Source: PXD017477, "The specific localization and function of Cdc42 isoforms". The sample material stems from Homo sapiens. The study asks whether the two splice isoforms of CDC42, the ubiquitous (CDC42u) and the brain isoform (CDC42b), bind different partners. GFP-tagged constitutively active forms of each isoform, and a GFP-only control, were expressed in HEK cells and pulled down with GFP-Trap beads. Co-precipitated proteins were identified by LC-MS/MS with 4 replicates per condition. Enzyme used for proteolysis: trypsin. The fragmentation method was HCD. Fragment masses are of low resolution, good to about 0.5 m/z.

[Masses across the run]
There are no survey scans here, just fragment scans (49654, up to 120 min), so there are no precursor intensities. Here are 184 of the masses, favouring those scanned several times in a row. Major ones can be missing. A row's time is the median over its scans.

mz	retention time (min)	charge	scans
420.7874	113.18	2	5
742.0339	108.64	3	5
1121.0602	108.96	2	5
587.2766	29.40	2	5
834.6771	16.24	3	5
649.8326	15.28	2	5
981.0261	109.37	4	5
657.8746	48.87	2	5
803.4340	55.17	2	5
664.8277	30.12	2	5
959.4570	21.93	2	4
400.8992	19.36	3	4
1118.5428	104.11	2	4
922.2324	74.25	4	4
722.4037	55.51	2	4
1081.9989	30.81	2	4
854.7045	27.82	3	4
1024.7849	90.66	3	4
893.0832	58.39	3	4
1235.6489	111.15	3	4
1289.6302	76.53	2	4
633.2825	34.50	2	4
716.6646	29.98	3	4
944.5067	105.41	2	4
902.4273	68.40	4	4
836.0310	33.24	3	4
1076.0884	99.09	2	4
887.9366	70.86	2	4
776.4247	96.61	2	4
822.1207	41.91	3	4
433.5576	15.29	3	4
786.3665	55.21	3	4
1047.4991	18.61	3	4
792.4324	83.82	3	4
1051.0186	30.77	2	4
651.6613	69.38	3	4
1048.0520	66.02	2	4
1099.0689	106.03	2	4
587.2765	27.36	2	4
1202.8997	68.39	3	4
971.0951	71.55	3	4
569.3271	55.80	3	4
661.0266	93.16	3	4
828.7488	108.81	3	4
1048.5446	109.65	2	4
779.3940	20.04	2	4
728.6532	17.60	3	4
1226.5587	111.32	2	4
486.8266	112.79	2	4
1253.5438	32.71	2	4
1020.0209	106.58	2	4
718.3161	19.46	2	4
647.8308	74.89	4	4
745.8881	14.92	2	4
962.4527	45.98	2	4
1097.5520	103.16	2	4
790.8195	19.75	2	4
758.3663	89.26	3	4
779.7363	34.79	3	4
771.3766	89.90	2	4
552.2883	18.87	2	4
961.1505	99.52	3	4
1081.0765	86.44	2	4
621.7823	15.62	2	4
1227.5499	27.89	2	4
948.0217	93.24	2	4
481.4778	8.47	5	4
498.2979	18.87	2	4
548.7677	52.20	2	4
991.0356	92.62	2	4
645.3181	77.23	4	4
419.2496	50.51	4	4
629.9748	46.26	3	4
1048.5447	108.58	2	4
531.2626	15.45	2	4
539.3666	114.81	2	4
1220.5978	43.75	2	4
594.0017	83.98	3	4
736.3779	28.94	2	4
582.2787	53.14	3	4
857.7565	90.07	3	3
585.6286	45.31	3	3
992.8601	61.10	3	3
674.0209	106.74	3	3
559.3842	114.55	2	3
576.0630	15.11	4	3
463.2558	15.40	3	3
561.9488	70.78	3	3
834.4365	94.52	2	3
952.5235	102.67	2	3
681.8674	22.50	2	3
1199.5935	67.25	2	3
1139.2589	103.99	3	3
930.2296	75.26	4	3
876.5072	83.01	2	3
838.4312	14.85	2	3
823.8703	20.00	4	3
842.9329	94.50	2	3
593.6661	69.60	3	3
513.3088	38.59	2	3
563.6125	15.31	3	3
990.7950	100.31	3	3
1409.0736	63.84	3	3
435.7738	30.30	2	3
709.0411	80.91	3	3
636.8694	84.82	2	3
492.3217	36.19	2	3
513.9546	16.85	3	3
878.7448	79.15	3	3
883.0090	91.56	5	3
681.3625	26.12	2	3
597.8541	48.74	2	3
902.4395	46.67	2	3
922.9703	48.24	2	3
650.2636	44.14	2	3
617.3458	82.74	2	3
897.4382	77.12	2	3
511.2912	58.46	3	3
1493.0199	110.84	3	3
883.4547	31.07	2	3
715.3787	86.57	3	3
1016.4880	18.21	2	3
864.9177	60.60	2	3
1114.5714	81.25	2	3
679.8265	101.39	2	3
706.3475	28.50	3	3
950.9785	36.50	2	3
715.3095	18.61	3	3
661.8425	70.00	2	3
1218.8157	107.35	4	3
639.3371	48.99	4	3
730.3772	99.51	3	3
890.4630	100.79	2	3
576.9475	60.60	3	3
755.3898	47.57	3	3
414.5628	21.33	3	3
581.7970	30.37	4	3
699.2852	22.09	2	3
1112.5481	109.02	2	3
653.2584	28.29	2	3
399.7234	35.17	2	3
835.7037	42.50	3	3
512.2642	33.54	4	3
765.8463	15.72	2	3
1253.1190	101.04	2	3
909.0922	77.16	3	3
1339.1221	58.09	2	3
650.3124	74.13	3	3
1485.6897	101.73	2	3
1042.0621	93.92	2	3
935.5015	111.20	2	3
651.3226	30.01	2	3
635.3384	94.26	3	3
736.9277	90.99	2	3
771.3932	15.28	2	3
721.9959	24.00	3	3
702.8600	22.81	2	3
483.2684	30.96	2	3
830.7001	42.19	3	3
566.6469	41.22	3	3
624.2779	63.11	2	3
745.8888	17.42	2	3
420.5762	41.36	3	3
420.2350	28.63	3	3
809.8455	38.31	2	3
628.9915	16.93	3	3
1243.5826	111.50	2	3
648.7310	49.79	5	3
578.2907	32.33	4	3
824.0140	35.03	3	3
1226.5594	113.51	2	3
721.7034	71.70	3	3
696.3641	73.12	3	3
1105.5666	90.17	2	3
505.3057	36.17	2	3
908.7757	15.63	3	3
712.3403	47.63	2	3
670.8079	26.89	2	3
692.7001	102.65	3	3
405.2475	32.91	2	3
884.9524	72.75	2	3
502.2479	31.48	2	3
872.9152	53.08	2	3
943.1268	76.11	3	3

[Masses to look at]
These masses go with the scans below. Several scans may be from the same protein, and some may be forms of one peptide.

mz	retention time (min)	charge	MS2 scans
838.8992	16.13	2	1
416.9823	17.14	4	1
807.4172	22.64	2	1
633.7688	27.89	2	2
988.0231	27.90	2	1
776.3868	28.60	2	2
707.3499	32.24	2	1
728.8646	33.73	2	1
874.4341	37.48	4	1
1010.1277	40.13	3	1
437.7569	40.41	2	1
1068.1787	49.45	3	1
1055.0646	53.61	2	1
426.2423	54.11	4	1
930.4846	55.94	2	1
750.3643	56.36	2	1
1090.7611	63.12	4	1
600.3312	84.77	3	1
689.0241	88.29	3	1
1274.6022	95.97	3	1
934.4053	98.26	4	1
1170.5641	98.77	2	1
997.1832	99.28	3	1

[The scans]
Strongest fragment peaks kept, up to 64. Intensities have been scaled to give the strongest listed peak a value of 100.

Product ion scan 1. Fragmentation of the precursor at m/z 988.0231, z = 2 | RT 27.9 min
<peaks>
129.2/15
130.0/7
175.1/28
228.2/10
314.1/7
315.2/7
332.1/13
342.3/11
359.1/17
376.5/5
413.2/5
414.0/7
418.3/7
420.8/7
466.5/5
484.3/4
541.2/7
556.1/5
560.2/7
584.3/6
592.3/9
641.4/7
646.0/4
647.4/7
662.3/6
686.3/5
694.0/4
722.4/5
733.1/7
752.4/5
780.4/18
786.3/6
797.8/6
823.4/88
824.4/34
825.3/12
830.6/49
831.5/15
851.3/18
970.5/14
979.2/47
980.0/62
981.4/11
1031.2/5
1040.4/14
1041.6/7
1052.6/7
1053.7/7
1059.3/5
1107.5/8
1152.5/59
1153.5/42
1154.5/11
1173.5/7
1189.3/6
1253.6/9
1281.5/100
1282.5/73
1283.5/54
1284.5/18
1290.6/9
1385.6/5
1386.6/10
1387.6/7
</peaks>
Fragment annotation: 175.1 (y1+), 359.1 (y3+), 686.3 (y6+), 823.4 (y7+), 1253.6 (y11+), 830.6 (y14++), 722.4 (b6+), 851.3 (b7+), 1152.5 (b10+), 752.4 (b13++), 1107.5 (y10-NH3+), 1385.6 (b12-NH3+), 979.2 (p-H2O++), 824.4 (y7+ isotope), 1153.5 (b10+ isotope)
Shortlist:
* ISDLHRESVDHLTIPSR | 0.99

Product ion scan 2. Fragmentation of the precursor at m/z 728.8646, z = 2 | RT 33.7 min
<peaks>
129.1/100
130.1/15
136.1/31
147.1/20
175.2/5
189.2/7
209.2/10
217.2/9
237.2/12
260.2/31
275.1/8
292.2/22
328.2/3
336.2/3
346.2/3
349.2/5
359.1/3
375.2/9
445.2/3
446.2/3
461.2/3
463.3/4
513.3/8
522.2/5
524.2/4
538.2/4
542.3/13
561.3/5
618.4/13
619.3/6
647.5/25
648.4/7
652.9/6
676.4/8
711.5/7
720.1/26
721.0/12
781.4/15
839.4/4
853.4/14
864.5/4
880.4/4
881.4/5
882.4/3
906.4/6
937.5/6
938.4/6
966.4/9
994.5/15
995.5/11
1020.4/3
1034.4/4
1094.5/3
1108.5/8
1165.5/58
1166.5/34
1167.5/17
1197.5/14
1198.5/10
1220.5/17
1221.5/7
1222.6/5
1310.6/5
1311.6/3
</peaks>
Fragment annotation: 147.1 (y1+), 260.2 (y2+), 375.2 (y3+), 561.3 (y4+), 618.4 (y5+), 781.4 (y6+), 880.4 (y7+), 937.5 (y8+), 994.5 (y9+), 1108.5 (y10+), 1165.5 (y11+), 647.5 (y12++), 292.2 (b2+), 349.2 (b3+), 463.3 (b4+), 676.4 (b7+), 839.4 (b8+), 1197.5 (b11+), 1310.6 (b12+), 129.1 (y1-H2O+), 275.1 (b2-NH3+), 445.2 (b4-H2O+), 446.2 (b4-NH3+), 720.1 (p-H2O++), 619.3 (y5+ isotope), 995.5 (y9+ isotope), 1166.5 (y11+ isotope), 1198.5 (b11+ isotope), 1311.6 (b12+ isotope)
Shortlist:
* YKGNGGVYGWDLK | 0.99

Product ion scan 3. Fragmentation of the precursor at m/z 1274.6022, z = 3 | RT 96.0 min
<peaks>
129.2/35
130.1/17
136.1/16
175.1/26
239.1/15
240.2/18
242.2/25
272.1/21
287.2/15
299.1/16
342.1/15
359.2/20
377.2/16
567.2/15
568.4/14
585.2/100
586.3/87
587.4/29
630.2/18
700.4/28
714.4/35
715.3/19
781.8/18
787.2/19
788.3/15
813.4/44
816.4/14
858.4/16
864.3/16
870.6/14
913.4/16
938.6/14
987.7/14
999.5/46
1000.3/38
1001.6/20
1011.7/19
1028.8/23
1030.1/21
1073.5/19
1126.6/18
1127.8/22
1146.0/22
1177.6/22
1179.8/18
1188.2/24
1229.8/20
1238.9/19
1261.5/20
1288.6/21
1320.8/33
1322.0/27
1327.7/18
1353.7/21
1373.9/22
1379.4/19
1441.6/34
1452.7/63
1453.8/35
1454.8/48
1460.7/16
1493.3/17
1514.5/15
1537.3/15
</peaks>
Fragment annotation: 175.1 (y1+), 272.1 (y2+), 585.2 (y5+), 700.4 (y6+), 813.4 (y7+), 999.5 (y9+), 1288.6 (y12+), 1460.7 (b14+), 1188.2 (b23++), 1454.8 (b29++), 567.2 (y5-H2O+), 136.1 (immonium Y)
Shortlist:
* IALSYAHSTDSNSIGEDLNALSDSACSVSVLDPSEPR selected as M+1 | 0.85
* another sequence or form | 0.15

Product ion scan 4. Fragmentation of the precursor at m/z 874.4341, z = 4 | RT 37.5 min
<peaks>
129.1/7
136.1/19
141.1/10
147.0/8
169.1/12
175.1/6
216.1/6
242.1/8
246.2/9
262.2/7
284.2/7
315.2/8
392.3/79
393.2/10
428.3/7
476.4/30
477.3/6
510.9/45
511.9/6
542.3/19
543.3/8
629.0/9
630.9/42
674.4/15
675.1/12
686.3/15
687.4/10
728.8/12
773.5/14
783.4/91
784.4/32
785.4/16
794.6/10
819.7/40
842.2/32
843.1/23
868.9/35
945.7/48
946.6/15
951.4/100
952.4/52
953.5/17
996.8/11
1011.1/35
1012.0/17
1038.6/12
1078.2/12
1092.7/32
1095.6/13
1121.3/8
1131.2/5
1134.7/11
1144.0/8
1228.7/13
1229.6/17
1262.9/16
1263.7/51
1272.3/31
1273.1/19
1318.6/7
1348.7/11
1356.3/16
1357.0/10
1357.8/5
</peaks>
Fragment annotation: 147.0 (y1+), 246.2 (y2+), 542.3 (y5+), 315.2 (y6++), 686.3 (y7+), 783.4 (y8+), 392.3 (y8++), 951.4 (y10+), 476.4 (y10++), 1038.6 (y11+), 1095.6 (y12+), 510.9 (b9++), 945.7 (b17++), 630.9 (b17+++), 1011.1 (b18++), 674.4 (b18+++), 1092.7 (b19++), 728.8 (b19+++), 819.7 (b22+++), 1272.3 (b23++), 1356.3 (b25++), 216.1 (a2+), 1228.7 (b22++ or y24-H2O++), 136.1 (immonium Y), 543.3 (y5+ isotope), 784.4 (y8+ isotope), 952.4 (y10+ isotope)
Shortlist:
* RSRPEAVSHPLNTVTEDMYTNGSPAPGSPAQVK selected as M+1 | 0.85
* another sequence or form | 0.15

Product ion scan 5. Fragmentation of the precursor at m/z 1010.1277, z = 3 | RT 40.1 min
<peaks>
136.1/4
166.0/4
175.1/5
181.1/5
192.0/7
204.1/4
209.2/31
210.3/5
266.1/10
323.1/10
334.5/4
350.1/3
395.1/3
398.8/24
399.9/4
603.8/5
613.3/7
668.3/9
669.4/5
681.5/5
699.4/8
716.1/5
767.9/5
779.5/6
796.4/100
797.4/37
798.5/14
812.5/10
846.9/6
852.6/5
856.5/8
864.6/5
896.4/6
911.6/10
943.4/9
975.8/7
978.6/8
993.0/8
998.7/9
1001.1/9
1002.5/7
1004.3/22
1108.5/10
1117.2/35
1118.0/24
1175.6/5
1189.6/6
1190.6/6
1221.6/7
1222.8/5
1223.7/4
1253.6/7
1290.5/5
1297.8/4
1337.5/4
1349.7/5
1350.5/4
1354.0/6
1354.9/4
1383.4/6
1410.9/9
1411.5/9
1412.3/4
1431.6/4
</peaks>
Fragment annotation: 699.4 (y6+), 350.1 (y6++), 796.4 (y7+), 398.8 (y7++), 1189.6 (y10+), 1410.9 (y26++), 209.2 (b2+), 266.1 (b3+), 323.1 (b4+), 943.4 (b9+), 1337.5 (b13+), 812.5 (b16++), 668.3 (b19+++), 1117.2 (b21++), 779.5 (y7-NH3+), 767.9 (b15-H2O++), 993.0 (b19-H2O++), 181.1 (a2+), 911.6 (y8+ or b18-H2O++), 1004.3 (p-H2O+++), 136.1 (immonium Y), 797.4 (y7+ isotope), 1190.6 (y10+ isotope)
Shortlist:
* AHGGPNFMMHSGISQASEYDDPPGLREK | 0.90

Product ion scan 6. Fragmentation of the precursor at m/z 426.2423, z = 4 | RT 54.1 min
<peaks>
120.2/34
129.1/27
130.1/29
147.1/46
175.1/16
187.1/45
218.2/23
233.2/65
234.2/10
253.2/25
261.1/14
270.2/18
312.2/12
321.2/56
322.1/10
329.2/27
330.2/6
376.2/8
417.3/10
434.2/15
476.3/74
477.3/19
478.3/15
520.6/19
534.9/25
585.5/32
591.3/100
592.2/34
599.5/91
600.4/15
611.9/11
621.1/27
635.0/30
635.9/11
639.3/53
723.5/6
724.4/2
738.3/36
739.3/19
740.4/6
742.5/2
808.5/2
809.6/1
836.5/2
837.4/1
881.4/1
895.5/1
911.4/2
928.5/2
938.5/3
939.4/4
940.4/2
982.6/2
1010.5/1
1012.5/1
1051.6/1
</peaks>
Fragment annotation: 147.1 (y1+), 218.2 (y2+), 321.2 (y3+), 434.2 (y4+), 270.2 (b2+), 417.3 (b3+), 742.5 (b6+), 534.9 (b9++), 599.5 (b10++), 635.0 (b11++), 129.1 (y1-H2O+), 130.1 (y1-NH3+), 938.5 (b8-NH3+), 253.2 (b2-NH3+ or y5++), 120.2 (immonium F)
Shortlist:
* LRFEPVRGLEAICAK | 0.90

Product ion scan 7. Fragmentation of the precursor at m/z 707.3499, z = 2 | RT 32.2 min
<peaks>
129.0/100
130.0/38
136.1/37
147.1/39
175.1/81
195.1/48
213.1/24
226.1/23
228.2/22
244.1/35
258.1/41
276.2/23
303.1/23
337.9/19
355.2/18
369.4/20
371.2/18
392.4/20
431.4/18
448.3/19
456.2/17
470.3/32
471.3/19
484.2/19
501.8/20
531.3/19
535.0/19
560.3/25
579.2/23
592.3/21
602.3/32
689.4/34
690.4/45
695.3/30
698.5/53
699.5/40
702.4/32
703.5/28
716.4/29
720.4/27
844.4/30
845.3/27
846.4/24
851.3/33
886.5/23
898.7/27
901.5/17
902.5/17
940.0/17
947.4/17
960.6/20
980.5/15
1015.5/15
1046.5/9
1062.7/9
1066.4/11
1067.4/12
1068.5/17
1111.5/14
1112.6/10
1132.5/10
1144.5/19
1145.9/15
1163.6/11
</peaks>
Fragment annotation: 175.1 (y1+), 303.1 (y2+), 1015.5 (y8+), 1144.5 (y9+), 716.4 (b6+), 1111.5 (b9+), 371.2 (a3+), 980.5 (a8+), 698.5 (p-H2O++), 136.1 (immonium Y), 1112.6 (b9+ isotope)
Shortlist:
* LREVAFEYCQR | 0.90

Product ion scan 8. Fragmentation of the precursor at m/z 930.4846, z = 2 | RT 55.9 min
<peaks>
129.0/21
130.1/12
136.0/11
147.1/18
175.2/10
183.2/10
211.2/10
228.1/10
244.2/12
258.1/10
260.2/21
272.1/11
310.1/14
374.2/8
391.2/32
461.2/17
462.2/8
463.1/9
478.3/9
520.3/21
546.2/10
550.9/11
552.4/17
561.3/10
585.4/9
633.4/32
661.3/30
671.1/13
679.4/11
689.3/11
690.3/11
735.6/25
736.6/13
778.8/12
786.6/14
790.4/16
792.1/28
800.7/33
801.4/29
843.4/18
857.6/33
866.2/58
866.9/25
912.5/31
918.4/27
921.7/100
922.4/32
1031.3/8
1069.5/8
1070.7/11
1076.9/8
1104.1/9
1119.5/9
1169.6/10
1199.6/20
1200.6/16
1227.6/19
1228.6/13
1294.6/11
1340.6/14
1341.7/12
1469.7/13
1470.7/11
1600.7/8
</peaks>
Fragment annotation: 147.1 (y1+), 260.2 (y2+), 391.2 (y3+), 520.3 (y4+), 633.4 (y5+), 1070.7 (y9+), 800.7 (y13++), 866.2 (y14++), 546.2 (b4+), 661.3 (b5+), 790.4 (b6+), 918.4 (b7+), 1227.6 (b10+), 1340.6 (b11+), 671.1 (b11++), 1469.7 (b12+), 735.6 (b12++), 1600.7 (b13+), 857.6 (b14++), 129.0 (y1-H2O+), 374.2 (y3-NH3+), 1199.6 (y10+ or a10+), 921.7 (p-H2O++), 1228.6 (b10+ isotope), 1341.7 (b11+ isotope), 1470.7 (b12+ isotope)
Shortlist:
* EMREDEKPLVLEMLK | 0.99

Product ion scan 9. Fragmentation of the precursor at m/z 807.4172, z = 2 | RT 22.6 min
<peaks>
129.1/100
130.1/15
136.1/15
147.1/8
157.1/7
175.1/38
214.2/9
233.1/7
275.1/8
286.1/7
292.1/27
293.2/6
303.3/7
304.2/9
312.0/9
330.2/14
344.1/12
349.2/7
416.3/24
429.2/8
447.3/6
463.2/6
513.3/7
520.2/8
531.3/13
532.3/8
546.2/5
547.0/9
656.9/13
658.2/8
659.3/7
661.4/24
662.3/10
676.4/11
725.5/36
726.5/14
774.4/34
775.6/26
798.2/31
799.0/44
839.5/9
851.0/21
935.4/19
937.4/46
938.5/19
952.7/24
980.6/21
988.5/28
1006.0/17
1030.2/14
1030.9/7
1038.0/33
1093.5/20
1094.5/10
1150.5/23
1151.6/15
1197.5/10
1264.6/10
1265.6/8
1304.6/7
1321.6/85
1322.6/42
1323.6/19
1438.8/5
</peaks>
Fragment annotation: 175.1 (y1+), 303.3 (y2+), 416.3 (y3+), 531.3 (y4+), 774.4 (y6+), 937.4 (y7+), 1093.5 (y9+), 1150.5 (y10+), 1264.6 (y11+), 1321.6 (y12+), 661.4 (y12++), 725.5 (y13++), 292.1 (b2+), 349.2 (b3+), 463.2 (b4+), 520.2 (b5+), 676.4 (b7+), 839.5 (b8+), 1197.5 (b11+), 1438.8 (b13+), 157.1 (y1-H2O+), 286.1 (y2-NH3+), 513.3 (y4-H2O+), 1304.6 (y12-NH3+), 275.1 (b2-NH3+), 798.2 (p-H2O++), 938.5 (y7+ isotope), 1094.5 (y9+ isotope), 1151.6 (y10+ isotope), 1265.6 (y11+ isotope), 1322.6 (y12+ isotope)
Shortlist:
* YKGNGGVYGWDLKR selected as M+1 | 0.99

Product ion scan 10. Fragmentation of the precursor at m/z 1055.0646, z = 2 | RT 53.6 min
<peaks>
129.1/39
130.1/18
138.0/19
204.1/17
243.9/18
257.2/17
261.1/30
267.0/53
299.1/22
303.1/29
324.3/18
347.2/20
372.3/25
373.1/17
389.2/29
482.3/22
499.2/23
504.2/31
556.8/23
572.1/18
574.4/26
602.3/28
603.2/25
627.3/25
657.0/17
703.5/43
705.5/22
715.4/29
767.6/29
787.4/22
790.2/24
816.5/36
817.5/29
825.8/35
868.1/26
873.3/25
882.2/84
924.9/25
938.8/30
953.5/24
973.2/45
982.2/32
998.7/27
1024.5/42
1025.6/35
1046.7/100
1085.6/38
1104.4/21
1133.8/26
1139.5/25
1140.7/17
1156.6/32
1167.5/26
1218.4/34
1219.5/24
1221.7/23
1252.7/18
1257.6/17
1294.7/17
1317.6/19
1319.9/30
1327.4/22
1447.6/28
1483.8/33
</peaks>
Fragment annotation: 347.2 (y3+), 574.4 (y5+), 703.5 (y6+), 816.5 (y7+), 1024.5 (y9+), 1252.7 (y11+), 998.7 (y18++), 299.1 (b3+), 499.2 (b5+), 627.3 (b6+), 1085.6 (b10+), 1156.6 (b11+), 882.2 (b16++), 938.8 (b17++), 982.2 (b18++), 129.1 (y1-H2O+), 482.3 (b5-NH3+), 953.5 (y8+ or b9-NH3+), 1139.5 (y10+ or b11-NH3+)
Shortlist:
* LGQAEKTELDAHLENLLSK | 0.99

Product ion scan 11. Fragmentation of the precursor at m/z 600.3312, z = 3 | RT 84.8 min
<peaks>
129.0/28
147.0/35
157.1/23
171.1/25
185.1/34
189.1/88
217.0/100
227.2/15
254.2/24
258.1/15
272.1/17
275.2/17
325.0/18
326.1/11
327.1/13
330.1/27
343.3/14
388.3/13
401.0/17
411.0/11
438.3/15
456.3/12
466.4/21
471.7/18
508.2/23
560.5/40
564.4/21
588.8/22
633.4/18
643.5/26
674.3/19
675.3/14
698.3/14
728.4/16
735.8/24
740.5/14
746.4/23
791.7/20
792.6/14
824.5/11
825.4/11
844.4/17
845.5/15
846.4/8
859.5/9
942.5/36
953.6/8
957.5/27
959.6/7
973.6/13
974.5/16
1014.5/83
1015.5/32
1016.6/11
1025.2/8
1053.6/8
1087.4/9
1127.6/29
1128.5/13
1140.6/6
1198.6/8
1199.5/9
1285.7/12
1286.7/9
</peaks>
Fragment annotation: 147.0 (y1+), 275.2 (y2+), 388.3 (y3+), 698.3 (y5+), 957.5 (y8+), 1014.5 (y9+), 1127.6 (y10+), 564.4 (y10++), 1198.6 (y11+), 1285.7 (y12+), 643.5 (y12++), 217.0 (b2+), 330.1 (b3+), 189.1 (a2+), 1015.5 (y9+ isotope), 1128.5 (y10+ isotope), 1286.7 (y12+ isotope)
Shortlist:
* SELALSALGGCVFYLKK | 0.90

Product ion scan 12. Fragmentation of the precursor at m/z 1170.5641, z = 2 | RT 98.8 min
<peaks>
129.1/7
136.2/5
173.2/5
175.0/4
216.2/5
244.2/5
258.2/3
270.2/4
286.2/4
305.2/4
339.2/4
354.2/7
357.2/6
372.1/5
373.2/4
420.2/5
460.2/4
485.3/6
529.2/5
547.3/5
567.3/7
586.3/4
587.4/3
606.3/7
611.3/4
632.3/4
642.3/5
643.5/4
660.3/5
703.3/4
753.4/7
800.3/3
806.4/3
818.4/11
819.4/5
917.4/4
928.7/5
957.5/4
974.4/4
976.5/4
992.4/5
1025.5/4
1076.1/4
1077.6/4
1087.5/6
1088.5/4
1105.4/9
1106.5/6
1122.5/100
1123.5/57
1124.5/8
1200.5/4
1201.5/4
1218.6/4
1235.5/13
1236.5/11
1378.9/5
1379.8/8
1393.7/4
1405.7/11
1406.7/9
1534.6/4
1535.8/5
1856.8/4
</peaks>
Fragment annotation: 305.2 (y3+), 420.2 (y4+), 606.3 (y5+), 753.4 (y6+), 1025.5 (y9+), 1122.5 (y10+), 1235.5 (y11+), 1405.7 (y13+), 703.3 (y13++), 1534.6 (y14+), 175.0 (b2+), 806.4 (b8+), 992.4 (b10+), 129.1 (y1-H2O+), 216.2 (y2-H2O+), 270.2 (b3-H2O+), 357.2 (b4-H2O+), 460.2 (b5-H2O+), 547.3 (b6-H2O+), 660.3 (b7-H2O+), 917.4 (b9-H2O+), 974.4 (b10-H2O+), 1087.5 (b11-H2O+), 1200.5 (b12-H2O+), 1201.5 (b12-NH3+), 1077.6 (a11+), 1105.4 (b11+ or y10-NH3+), 1123.5 (y10+ isotope), 1236.5 (y11+ isotope), 1406.7 (y13+ isotope)
Shortlist:
* SSLSCSLQEGLIPGSQFWDASK | 0.90

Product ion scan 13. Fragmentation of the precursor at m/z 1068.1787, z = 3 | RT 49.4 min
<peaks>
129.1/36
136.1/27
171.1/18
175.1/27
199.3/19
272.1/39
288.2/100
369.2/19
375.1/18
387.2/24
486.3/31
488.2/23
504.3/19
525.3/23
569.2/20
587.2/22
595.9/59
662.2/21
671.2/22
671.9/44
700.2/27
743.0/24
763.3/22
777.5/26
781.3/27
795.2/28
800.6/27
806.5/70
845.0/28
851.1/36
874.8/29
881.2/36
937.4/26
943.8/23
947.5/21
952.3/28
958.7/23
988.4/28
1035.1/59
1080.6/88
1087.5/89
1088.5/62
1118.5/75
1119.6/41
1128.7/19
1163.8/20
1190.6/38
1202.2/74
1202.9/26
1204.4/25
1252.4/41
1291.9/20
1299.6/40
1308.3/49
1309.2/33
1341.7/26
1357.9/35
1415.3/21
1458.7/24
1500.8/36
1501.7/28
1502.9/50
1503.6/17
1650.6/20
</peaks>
Fragment annotation: 175.1 (y1+), 288.2 (y2+), 1087.5 (y10+), 1299.6 (y12+), 806.5 (y15++), 874.8 (y16++), 1128.7 (y20++), 1202.2 (y21++), 1308.3 (y23++), 1357.9 (y24++), 1415.3 (y25++), 1458.7 (y26++), 199.3 (b2+), 488.2 (b5+), 587.2 (b6+), 952.3 (b17++), 569.2 (b6-H2O+), 781.3 (b8-H2O+), 171.1 (a2+), 700.2 (b7+ or y6-NH3+), 943.8 (y25+++ or b17-NH3++), 136.1 (immonium Y), 1088.5 (y10+ isotope)
Shortlist:
* TPSSDVLVFDYTKHPSKPDPSGECNPDLR selected as M+1 | 0.90

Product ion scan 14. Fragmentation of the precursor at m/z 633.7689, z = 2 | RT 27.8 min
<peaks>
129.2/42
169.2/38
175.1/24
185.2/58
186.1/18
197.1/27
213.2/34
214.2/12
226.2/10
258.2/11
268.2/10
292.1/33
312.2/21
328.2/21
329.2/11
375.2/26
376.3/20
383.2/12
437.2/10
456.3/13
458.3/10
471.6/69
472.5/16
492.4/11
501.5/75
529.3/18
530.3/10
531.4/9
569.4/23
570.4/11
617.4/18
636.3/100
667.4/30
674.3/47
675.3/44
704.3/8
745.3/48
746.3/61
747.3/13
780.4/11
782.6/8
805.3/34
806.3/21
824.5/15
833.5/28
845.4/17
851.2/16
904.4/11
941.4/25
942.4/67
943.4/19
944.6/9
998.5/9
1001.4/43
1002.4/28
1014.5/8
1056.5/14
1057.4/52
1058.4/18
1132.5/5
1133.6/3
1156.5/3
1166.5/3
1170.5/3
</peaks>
Fragment annotation: no assignments
Shortlist: none found

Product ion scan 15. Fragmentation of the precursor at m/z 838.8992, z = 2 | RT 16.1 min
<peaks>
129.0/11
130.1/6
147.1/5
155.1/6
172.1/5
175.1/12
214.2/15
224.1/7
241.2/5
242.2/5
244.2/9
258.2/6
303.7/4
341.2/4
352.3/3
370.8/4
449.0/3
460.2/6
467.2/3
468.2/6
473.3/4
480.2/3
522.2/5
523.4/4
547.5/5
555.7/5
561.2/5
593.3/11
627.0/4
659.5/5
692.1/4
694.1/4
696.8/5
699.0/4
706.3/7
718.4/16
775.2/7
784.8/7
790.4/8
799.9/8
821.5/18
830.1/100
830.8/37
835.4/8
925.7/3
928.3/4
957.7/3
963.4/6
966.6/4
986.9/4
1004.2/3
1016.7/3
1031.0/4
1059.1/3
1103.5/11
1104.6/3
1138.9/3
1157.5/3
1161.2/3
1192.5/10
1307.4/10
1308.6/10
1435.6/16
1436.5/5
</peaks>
Fragment annotation: 175.1 (y1+), 522.2 (y4+), 593.3 (y5+), 706.3 (y6+), 835.4 (y7+), 963.4 (y8+), 1192.5 (y10+), 1307.4 (y11+), 1435.6 (y12+), 718.4 (y12++), 242.2 (b2+), 224.1 (b2-H2O+), 352.3 (b3-H2O+), 467.2 (b4-H2O+), 468.2 (b4-NH3+), 214.2 (a2+), 830.1 (p-H2O++), 830.8 (p-NH3++), 1436.5 (y12+ isotope)
Shortlist:
* QIKDDNQEIASMER | 0.99

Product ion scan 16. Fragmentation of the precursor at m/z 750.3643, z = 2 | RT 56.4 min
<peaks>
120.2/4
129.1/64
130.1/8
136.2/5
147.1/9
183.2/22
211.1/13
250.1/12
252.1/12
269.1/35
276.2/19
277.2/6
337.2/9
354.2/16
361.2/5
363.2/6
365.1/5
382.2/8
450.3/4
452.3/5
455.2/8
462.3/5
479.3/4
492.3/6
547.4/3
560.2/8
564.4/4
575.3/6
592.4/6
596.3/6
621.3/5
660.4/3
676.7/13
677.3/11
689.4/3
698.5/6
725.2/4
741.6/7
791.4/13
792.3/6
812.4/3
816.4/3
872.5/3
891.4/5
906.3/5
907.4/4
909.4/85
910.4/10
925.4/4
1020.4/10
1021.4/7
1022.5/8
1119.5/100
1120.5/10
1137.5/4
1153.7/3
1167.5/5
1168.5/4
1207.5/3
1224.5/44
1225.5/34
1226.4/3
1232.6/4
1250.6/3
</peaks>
Fragment annotation: 147.1 (y1+), 250.1 (y2+), 363.2 (y3+), 492.3 (y4+), 621.3 (y5+), 791.4 (y7+), 906.3 (y8+), 1020.4 (y9+), 1167.5 (y10+), 1224.5 (y11+), 676.7 (y12++), 276.2 (b2+), 1137.5 (b10+), 1250.6 (b11+), 129.1 (y1-H2O+), 1207.5 (y11-NH3+), 462.3 (b4-H2O+), 1119.5 (b10-H2O+), 1232.6 (b11-H2O+), 452.3 (a4+), 792.3 (y7+ isotope), 1021.4 (y9+ isotope), 1168.5 (y10+ isotope), 1225.5 (y11+ isotope)
Shortlist:
* FKGFNDGLEELCK | 0.90

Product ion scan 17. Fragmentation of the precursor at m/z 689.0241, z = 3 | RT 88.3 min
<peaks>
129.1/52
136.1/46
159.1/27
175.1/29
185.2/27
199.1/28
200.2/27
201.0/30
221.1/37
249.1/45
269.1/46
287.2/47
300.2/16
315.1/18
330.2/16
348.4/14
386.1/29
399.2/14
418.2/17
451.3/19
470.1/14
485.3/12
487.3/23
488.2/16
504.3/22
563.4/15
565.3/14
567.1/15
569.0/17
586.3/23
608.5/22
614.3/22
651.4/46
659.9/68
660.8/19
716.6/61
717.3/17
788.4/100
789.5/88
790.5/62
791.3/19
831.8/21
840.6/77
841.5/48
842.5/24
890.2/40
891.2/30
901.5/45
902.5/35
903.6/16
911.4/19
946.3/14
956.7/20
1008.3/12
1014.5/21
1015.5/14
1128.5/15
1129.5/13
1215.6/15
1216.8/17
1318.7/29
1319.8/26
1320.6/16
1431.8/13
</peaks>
Fragment annotation: 175.1 (y1+), 504.3 (y4+), 651.4 (y5+), 788.4 (y6+), 901.5 (y7+), 451.3 (y7++), 1014.5 (y8+), 1128.5 (y9+), 565.3 (y9++), 1215.6 (y10+), 608.5 (y10++), 1318.7 (y11+), 659.9 (y11++), 1431.8 (y12+), 716.6 (y12++), 840.6 (y14++), 890.2 (y15++), 159.1 (b2+), 287.2 (b3+), 386.1 (b4+), 487.3 (b5+), 946.3 (b17++), 269.1 (b3-H2O+), 470.1 (b5-NH3+), 1015.5 (y8+ isotope), 1129.5 (y9+ isotope), 1319.8 (y11+ isotope)
Shortlist:
* ASQVTFLCSNIIHFESLR | 0.90

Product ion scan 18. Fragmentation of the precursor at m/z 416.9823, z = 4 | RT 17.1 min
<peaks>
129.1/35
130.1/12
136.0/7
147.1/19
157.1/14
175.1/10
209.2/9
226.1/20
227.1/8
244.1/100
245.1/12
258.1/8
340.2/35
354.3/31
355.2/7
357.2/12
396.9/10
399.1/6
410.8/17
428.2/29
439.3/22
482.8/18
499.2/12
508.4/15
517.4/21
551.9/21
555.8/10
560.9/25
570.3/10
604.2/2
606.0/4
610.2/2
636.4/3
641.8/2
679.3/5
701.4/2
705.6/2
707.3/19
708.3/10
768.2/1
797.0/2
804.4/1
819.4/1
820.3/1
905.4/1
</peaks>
Fragment annotation: 147.1 (y1+), 244.1 (y2+), 357.2 (y3+), 428.2 (y4+), 701.4 (y7+), 641.8 (y13++), 157.1 (b2+), 499.2 (b5+), 570.3 (b6+), 707.3 (b7+), 354.3 (b7++), 820.3 (b8+), 410.8 (b8++), 439.3 (b9++), 482.8 (b10++), 226.1 (y2-H2O+), 340.2 (y3-NH3+), 517.4 (b11-H2O++), 560.9 (b12-H2O++), 610.2 (b13-H2O++), 679.3 (a7+), 129.1 (a2+ or y1-H2O+), 708.3 (b7+ isotope)
Shortlist:
* VGRADAHLGSSSVALPK | 0.99

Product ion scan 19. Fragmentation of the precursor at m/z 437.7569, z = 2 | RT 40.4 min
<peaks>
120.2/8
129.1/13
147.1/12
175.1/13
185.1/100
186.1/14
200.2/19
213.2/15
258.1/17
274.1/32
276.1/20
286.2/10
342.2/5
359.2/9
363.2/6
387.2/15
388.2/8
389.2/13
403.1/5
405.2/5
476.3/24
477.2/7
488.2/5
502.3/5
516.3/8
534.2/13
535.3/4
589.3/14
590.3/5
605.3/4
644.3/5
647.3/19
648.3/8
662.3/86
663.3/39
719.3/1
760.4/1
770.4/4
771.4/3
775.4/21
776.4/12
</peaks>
Fragment annotation: 147.1 (y1+), 605.3 (y5+), 662.3 (y6+), 775.4 (y7+), 213.2 (b2+), 129.1 (y1-H2O+), 644.3 (y6-H2O+), 185.1 (a2+), 663.3 (y6+ isotope), 776.4 (y7+ isotope)
Shortlist:
* VLGCELLK | 0.90

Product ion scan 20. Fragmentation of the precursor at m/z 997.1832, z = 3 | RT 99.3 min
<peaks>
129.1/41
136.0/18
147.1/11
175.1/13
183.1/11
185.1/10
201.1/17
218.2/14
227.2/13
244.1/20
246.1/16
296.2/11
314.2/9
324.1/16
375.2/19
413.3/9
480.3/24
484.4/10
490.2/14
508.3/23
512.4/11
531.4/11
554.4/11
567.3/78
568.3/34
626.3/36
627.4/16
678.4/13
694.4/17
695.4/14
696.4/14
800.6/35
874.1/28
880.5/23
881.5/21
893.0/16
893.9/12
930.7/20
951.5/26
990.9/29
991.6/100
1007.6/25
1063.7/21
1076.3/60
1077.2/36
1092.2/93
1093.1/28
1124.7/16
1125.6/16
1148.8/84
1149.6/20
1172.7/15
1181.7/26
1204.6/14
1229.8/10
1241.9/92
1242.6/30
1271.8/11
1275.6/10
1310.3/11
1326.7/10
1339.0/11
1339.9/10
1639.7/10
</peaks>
Fragment annotation: 175.1 (y1+), 246.1 (y2+), 375.2 (y3+), 490.2 (y4+), 800.6 (y14++), 1063.7 (y19++), 1092.2 (y20++), 1148.8 (y21++), 1241.9 (y22++), 1310.3 (y23++), 1339.0 (y24++), 930.7 (y25+++), 201.1 (b2+), 314.2 (b3+), 508.3 (b5+), 694.4 (b6+), 1204.6 (b11+), 1275.6 (b12+), 696.4 (b13++), 183.1 (b2-H2O+), 296.2 (b3-H2O+), 480.3 (a5+ or b9-H2O++), 874.1 (b16++ or y23+++), 991.6 (p-H2O+++)
Shortlist:
* EALGHWLGLLNADGWIGREQILGDEAR | 0.99

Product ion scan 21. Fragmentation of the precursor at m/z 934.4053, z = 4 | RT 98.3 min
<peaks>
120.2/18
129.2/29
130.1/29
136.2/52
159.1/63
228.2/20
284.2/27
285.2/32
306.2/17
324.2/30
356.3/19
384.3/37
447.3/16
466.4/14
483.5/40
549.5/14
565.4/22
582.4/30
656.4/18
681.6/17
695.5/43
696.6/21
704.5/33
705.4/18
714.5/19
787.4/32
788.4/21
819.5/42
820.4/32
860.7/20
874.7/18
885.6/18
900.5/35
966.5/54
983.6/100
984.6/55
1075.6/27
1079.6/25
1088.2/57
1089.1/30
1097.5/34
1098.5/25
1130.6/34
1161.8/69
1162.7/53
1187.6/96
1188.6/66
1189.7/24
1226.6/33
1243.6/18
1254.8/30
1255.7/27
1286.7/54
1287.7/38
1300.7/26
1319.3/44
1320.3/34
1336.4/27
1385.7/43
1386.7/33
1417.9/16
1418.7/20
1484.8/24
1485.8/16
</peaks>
Fragment annotation: 284.2 (y2+), 447.3 (y3+), 704.5 (y6+), 819.5 (y7+), 966.5 (y8+), 1097.5 (y9+), 549.5 (y9++), 1226.6 (y10+), 1300.7 (y20++), 1336.4 (y21++), 1417.9 (y22++), 324.2 (b3+), 656.4 (b6+), 787.4 (b7+), 900.5 (b8+), 1088.2 (b18++), 1161.8 (b19++), 1254.8 (b20++), 1319.3 (b21++), 129.2 (y1-H2O+), 130.1 (y1-NH3+), 306.2 (b3-H2O+), 120.2 (immonium F), 136.2 (immonium Y), 159.1 (immonium W), 705.4 (y6+ isotope), 788.4 (b7+ isotope), 1098.5 (y9+ isotope)
Shortlist:
* SVHGFQMLYADCYMNREEFWEMFDGSLYHK selected as M+1 | 0.55
* SVHGFQMLYADCYMN[+0.9840]REEFWEMFDGSLYHK | 0.30
* another sequence or form | 0.15
Either deamidation, or the instrument picked a heavier isotope.

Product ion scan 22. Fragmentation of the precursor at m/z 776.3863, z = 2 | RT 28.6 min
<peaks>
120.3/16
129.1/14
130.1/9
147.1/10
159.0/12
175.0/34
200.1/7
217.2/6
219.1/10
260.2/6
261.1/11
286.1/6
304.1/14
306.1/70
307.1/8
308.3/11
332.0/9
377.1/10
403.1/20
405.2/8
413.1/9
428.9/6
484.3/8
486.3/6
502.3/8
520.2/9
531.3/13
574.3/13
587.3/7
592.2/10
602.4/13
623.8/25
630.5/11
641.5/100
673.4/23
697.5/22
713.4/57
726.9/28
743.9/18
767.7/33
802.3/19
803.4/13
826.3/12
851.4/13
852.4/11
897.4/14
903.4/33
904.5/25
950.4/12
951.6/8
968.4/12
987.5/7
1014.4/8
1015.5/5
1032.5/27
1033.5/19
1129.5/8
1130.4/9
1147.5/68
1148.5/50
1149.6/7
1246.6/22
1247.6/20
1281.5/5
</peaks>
Fragment annotation: 175.0 (y1+), 304.1 (y2+), 403.1 (y3+), 531.3 (y4+), 602.4 (y5+), 673.4 (y6+), 802.3 (y7+), 903.4 (y8+), 1032.5 (y9+), 1147.5 (y10+), 574.3 (y10++), 1246.6 (y11+), 623.8 (y11++), 697.5 (y12++), 159.0 (b2+), 306.1 (b3+), 405.2 (b4+), 520.2 (b5+), 950.4 (b9+), 286.1 (y2-H2O+), 1014.4 (y9-H2O+), 1129.5 (y10-H2O+), 502.3 (b5-H2O+), 377.1 (a4+), 851.4 (a8+), 767.7 (p-H2O++), 951.6 (b9+ isotope), 1033.5 (y9+ isotope), 1148.5 (y10+ isotope), 1247.6 (y11+ isotope)
Shortlist:
* TGFVDETEAAKVER | 0.99

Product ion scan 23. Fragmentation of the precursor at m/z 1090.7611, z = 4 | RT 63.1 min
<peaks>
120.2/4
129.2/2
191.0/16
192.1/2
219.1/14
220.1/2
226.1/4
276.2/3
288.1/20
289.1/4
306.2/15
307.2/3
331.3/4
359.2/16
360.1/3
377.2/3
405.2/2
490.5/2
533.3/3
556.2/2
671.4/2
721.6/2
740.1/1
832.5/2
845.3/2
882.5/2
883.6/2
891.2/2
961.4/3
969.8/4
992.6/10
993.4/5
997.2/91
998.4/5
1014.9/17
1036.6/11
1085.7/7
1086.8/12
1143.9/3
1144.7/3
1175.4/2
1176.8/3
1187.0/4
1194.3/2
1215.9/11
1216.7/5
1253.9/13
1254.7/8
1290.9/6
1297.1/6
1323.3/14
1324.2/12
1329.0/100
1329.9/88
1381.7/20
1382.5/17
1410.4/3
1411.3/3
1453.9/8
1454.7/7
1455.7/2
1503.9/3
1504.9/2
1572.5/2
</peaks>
Fragment annotation: 276.2 (y2+), 405.2 (y3+), 533.3 (y4+), 832.5 (y6+), 961.4 (y7+), 845.3 (y20+++), 1410.4 (y24++), 1453.9 (y25++), 969.8 (y25+++), 1143.9 (y30+++), 1215.9 (y32+++), 1253.9 (y33+++), 1329.0 (y35+++), 219.1 (b2+), 306.2 (b3+), 377.2 (b4+), 129.2 (y1-H2O+), 288.1 (b3-H2O+), 359.2 (b4-H2O+), 191.0 (a2+), 1381.7 (y23++ or y37+++), 120.2 (immonium F), 360.1 (b4-H2O+ isotope)
Shortlist:
* AFSAPQNSESQAHVSGGGDDSSRPTVWYHETLEWLKEEK | 0.98

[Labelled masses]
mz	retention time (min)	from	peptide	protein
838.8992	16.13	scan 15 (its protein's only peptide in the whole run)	QIKDDNQEIASMER	IFT74 (rests on one peptide)
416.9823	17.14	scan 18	VGRADAHLGSSSVALPK	TOR1AIP2
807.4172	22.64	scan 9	YKGNGGVYGWDLKR selected as M+1	DPM1
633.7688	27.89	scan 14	unknown	-
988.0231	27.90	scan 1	ISDLHRESVDHLTIPSR	IARS1
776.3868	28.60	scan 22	TGFVDETEAAKVER	FIRRM
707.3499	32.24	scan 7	LREVAFEYCQR	AP5Z1
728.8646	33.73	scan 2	YKGNGGVYGWDLK	DPM1
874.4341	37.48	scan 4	RSRPEAVSHPLNTVTEDMYTNGSPAPGSPAQVK selected as M+1	MPP1
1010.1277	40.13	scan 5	AHGGPNFMMHSGISQASEYDDPPGLREK	CNOT1
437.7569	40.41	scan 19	VLGCELLK	DNHD1
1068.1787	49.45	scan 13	TPSSDVLVFDYTKHPSKPDPSGECNPDLR selected as M+1	RBBP4
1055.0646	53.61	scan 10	LGQAEKTELDAHLENLLSK	SH3GLB1
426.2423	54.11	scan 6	LRFEPVRGLEAICAK	DHCR24
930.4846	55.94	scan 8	EMREDEKPLVLEMLK	NAT14
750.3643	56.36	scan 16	FKGFNDGLEELCK	EXOC7
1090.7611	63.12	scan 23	AFSAPQNSESQAHVSGGGDDSSRPTVWYHETLEWLKEEK	MSH6
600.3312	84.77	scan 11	SELALSALGGCVFYLKK	MSH6
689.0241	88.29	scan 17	ASQVTFLCSNIIHFESLR	SMG1
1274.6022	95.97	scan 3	IALSYAHSTDSNSIGEDLNALSDSACSVSVLDPSEPR selected as M+1	PIKFYVE
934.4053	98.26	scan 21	SVHGFQMLYADCYMNREEFWEMFDGSLYHK selected as M+1 (uncertain)	DHCR24
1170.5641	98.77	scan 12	SSLSCSLQEGLIPGSQFWDASK	MSH6
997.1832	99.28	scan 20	EALGHWLGLLNADGWIGREQILGDEAR	MOGS

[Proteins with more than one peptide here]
- Scans 2 and 9: 2 peptides of Dolichol-phosphate mannosyltransferase subunit 1 (DPM1, O60762). These scans cover residues 148-161 of its 260 residues.
- Scans 6 and 21: 2 peptides of Delta(24)-sterol reductase (DHCR24, Q15392). These scans cover residues 240-254 and 463-492 of its 516 residues.
- Scans 11, 12 and 23: 3 peptides of DNA mismatch repair protein Msh6 (MSH6, P52701). These scans cover residues 339-377, 611-632 and 677-693 of its 1360 residues.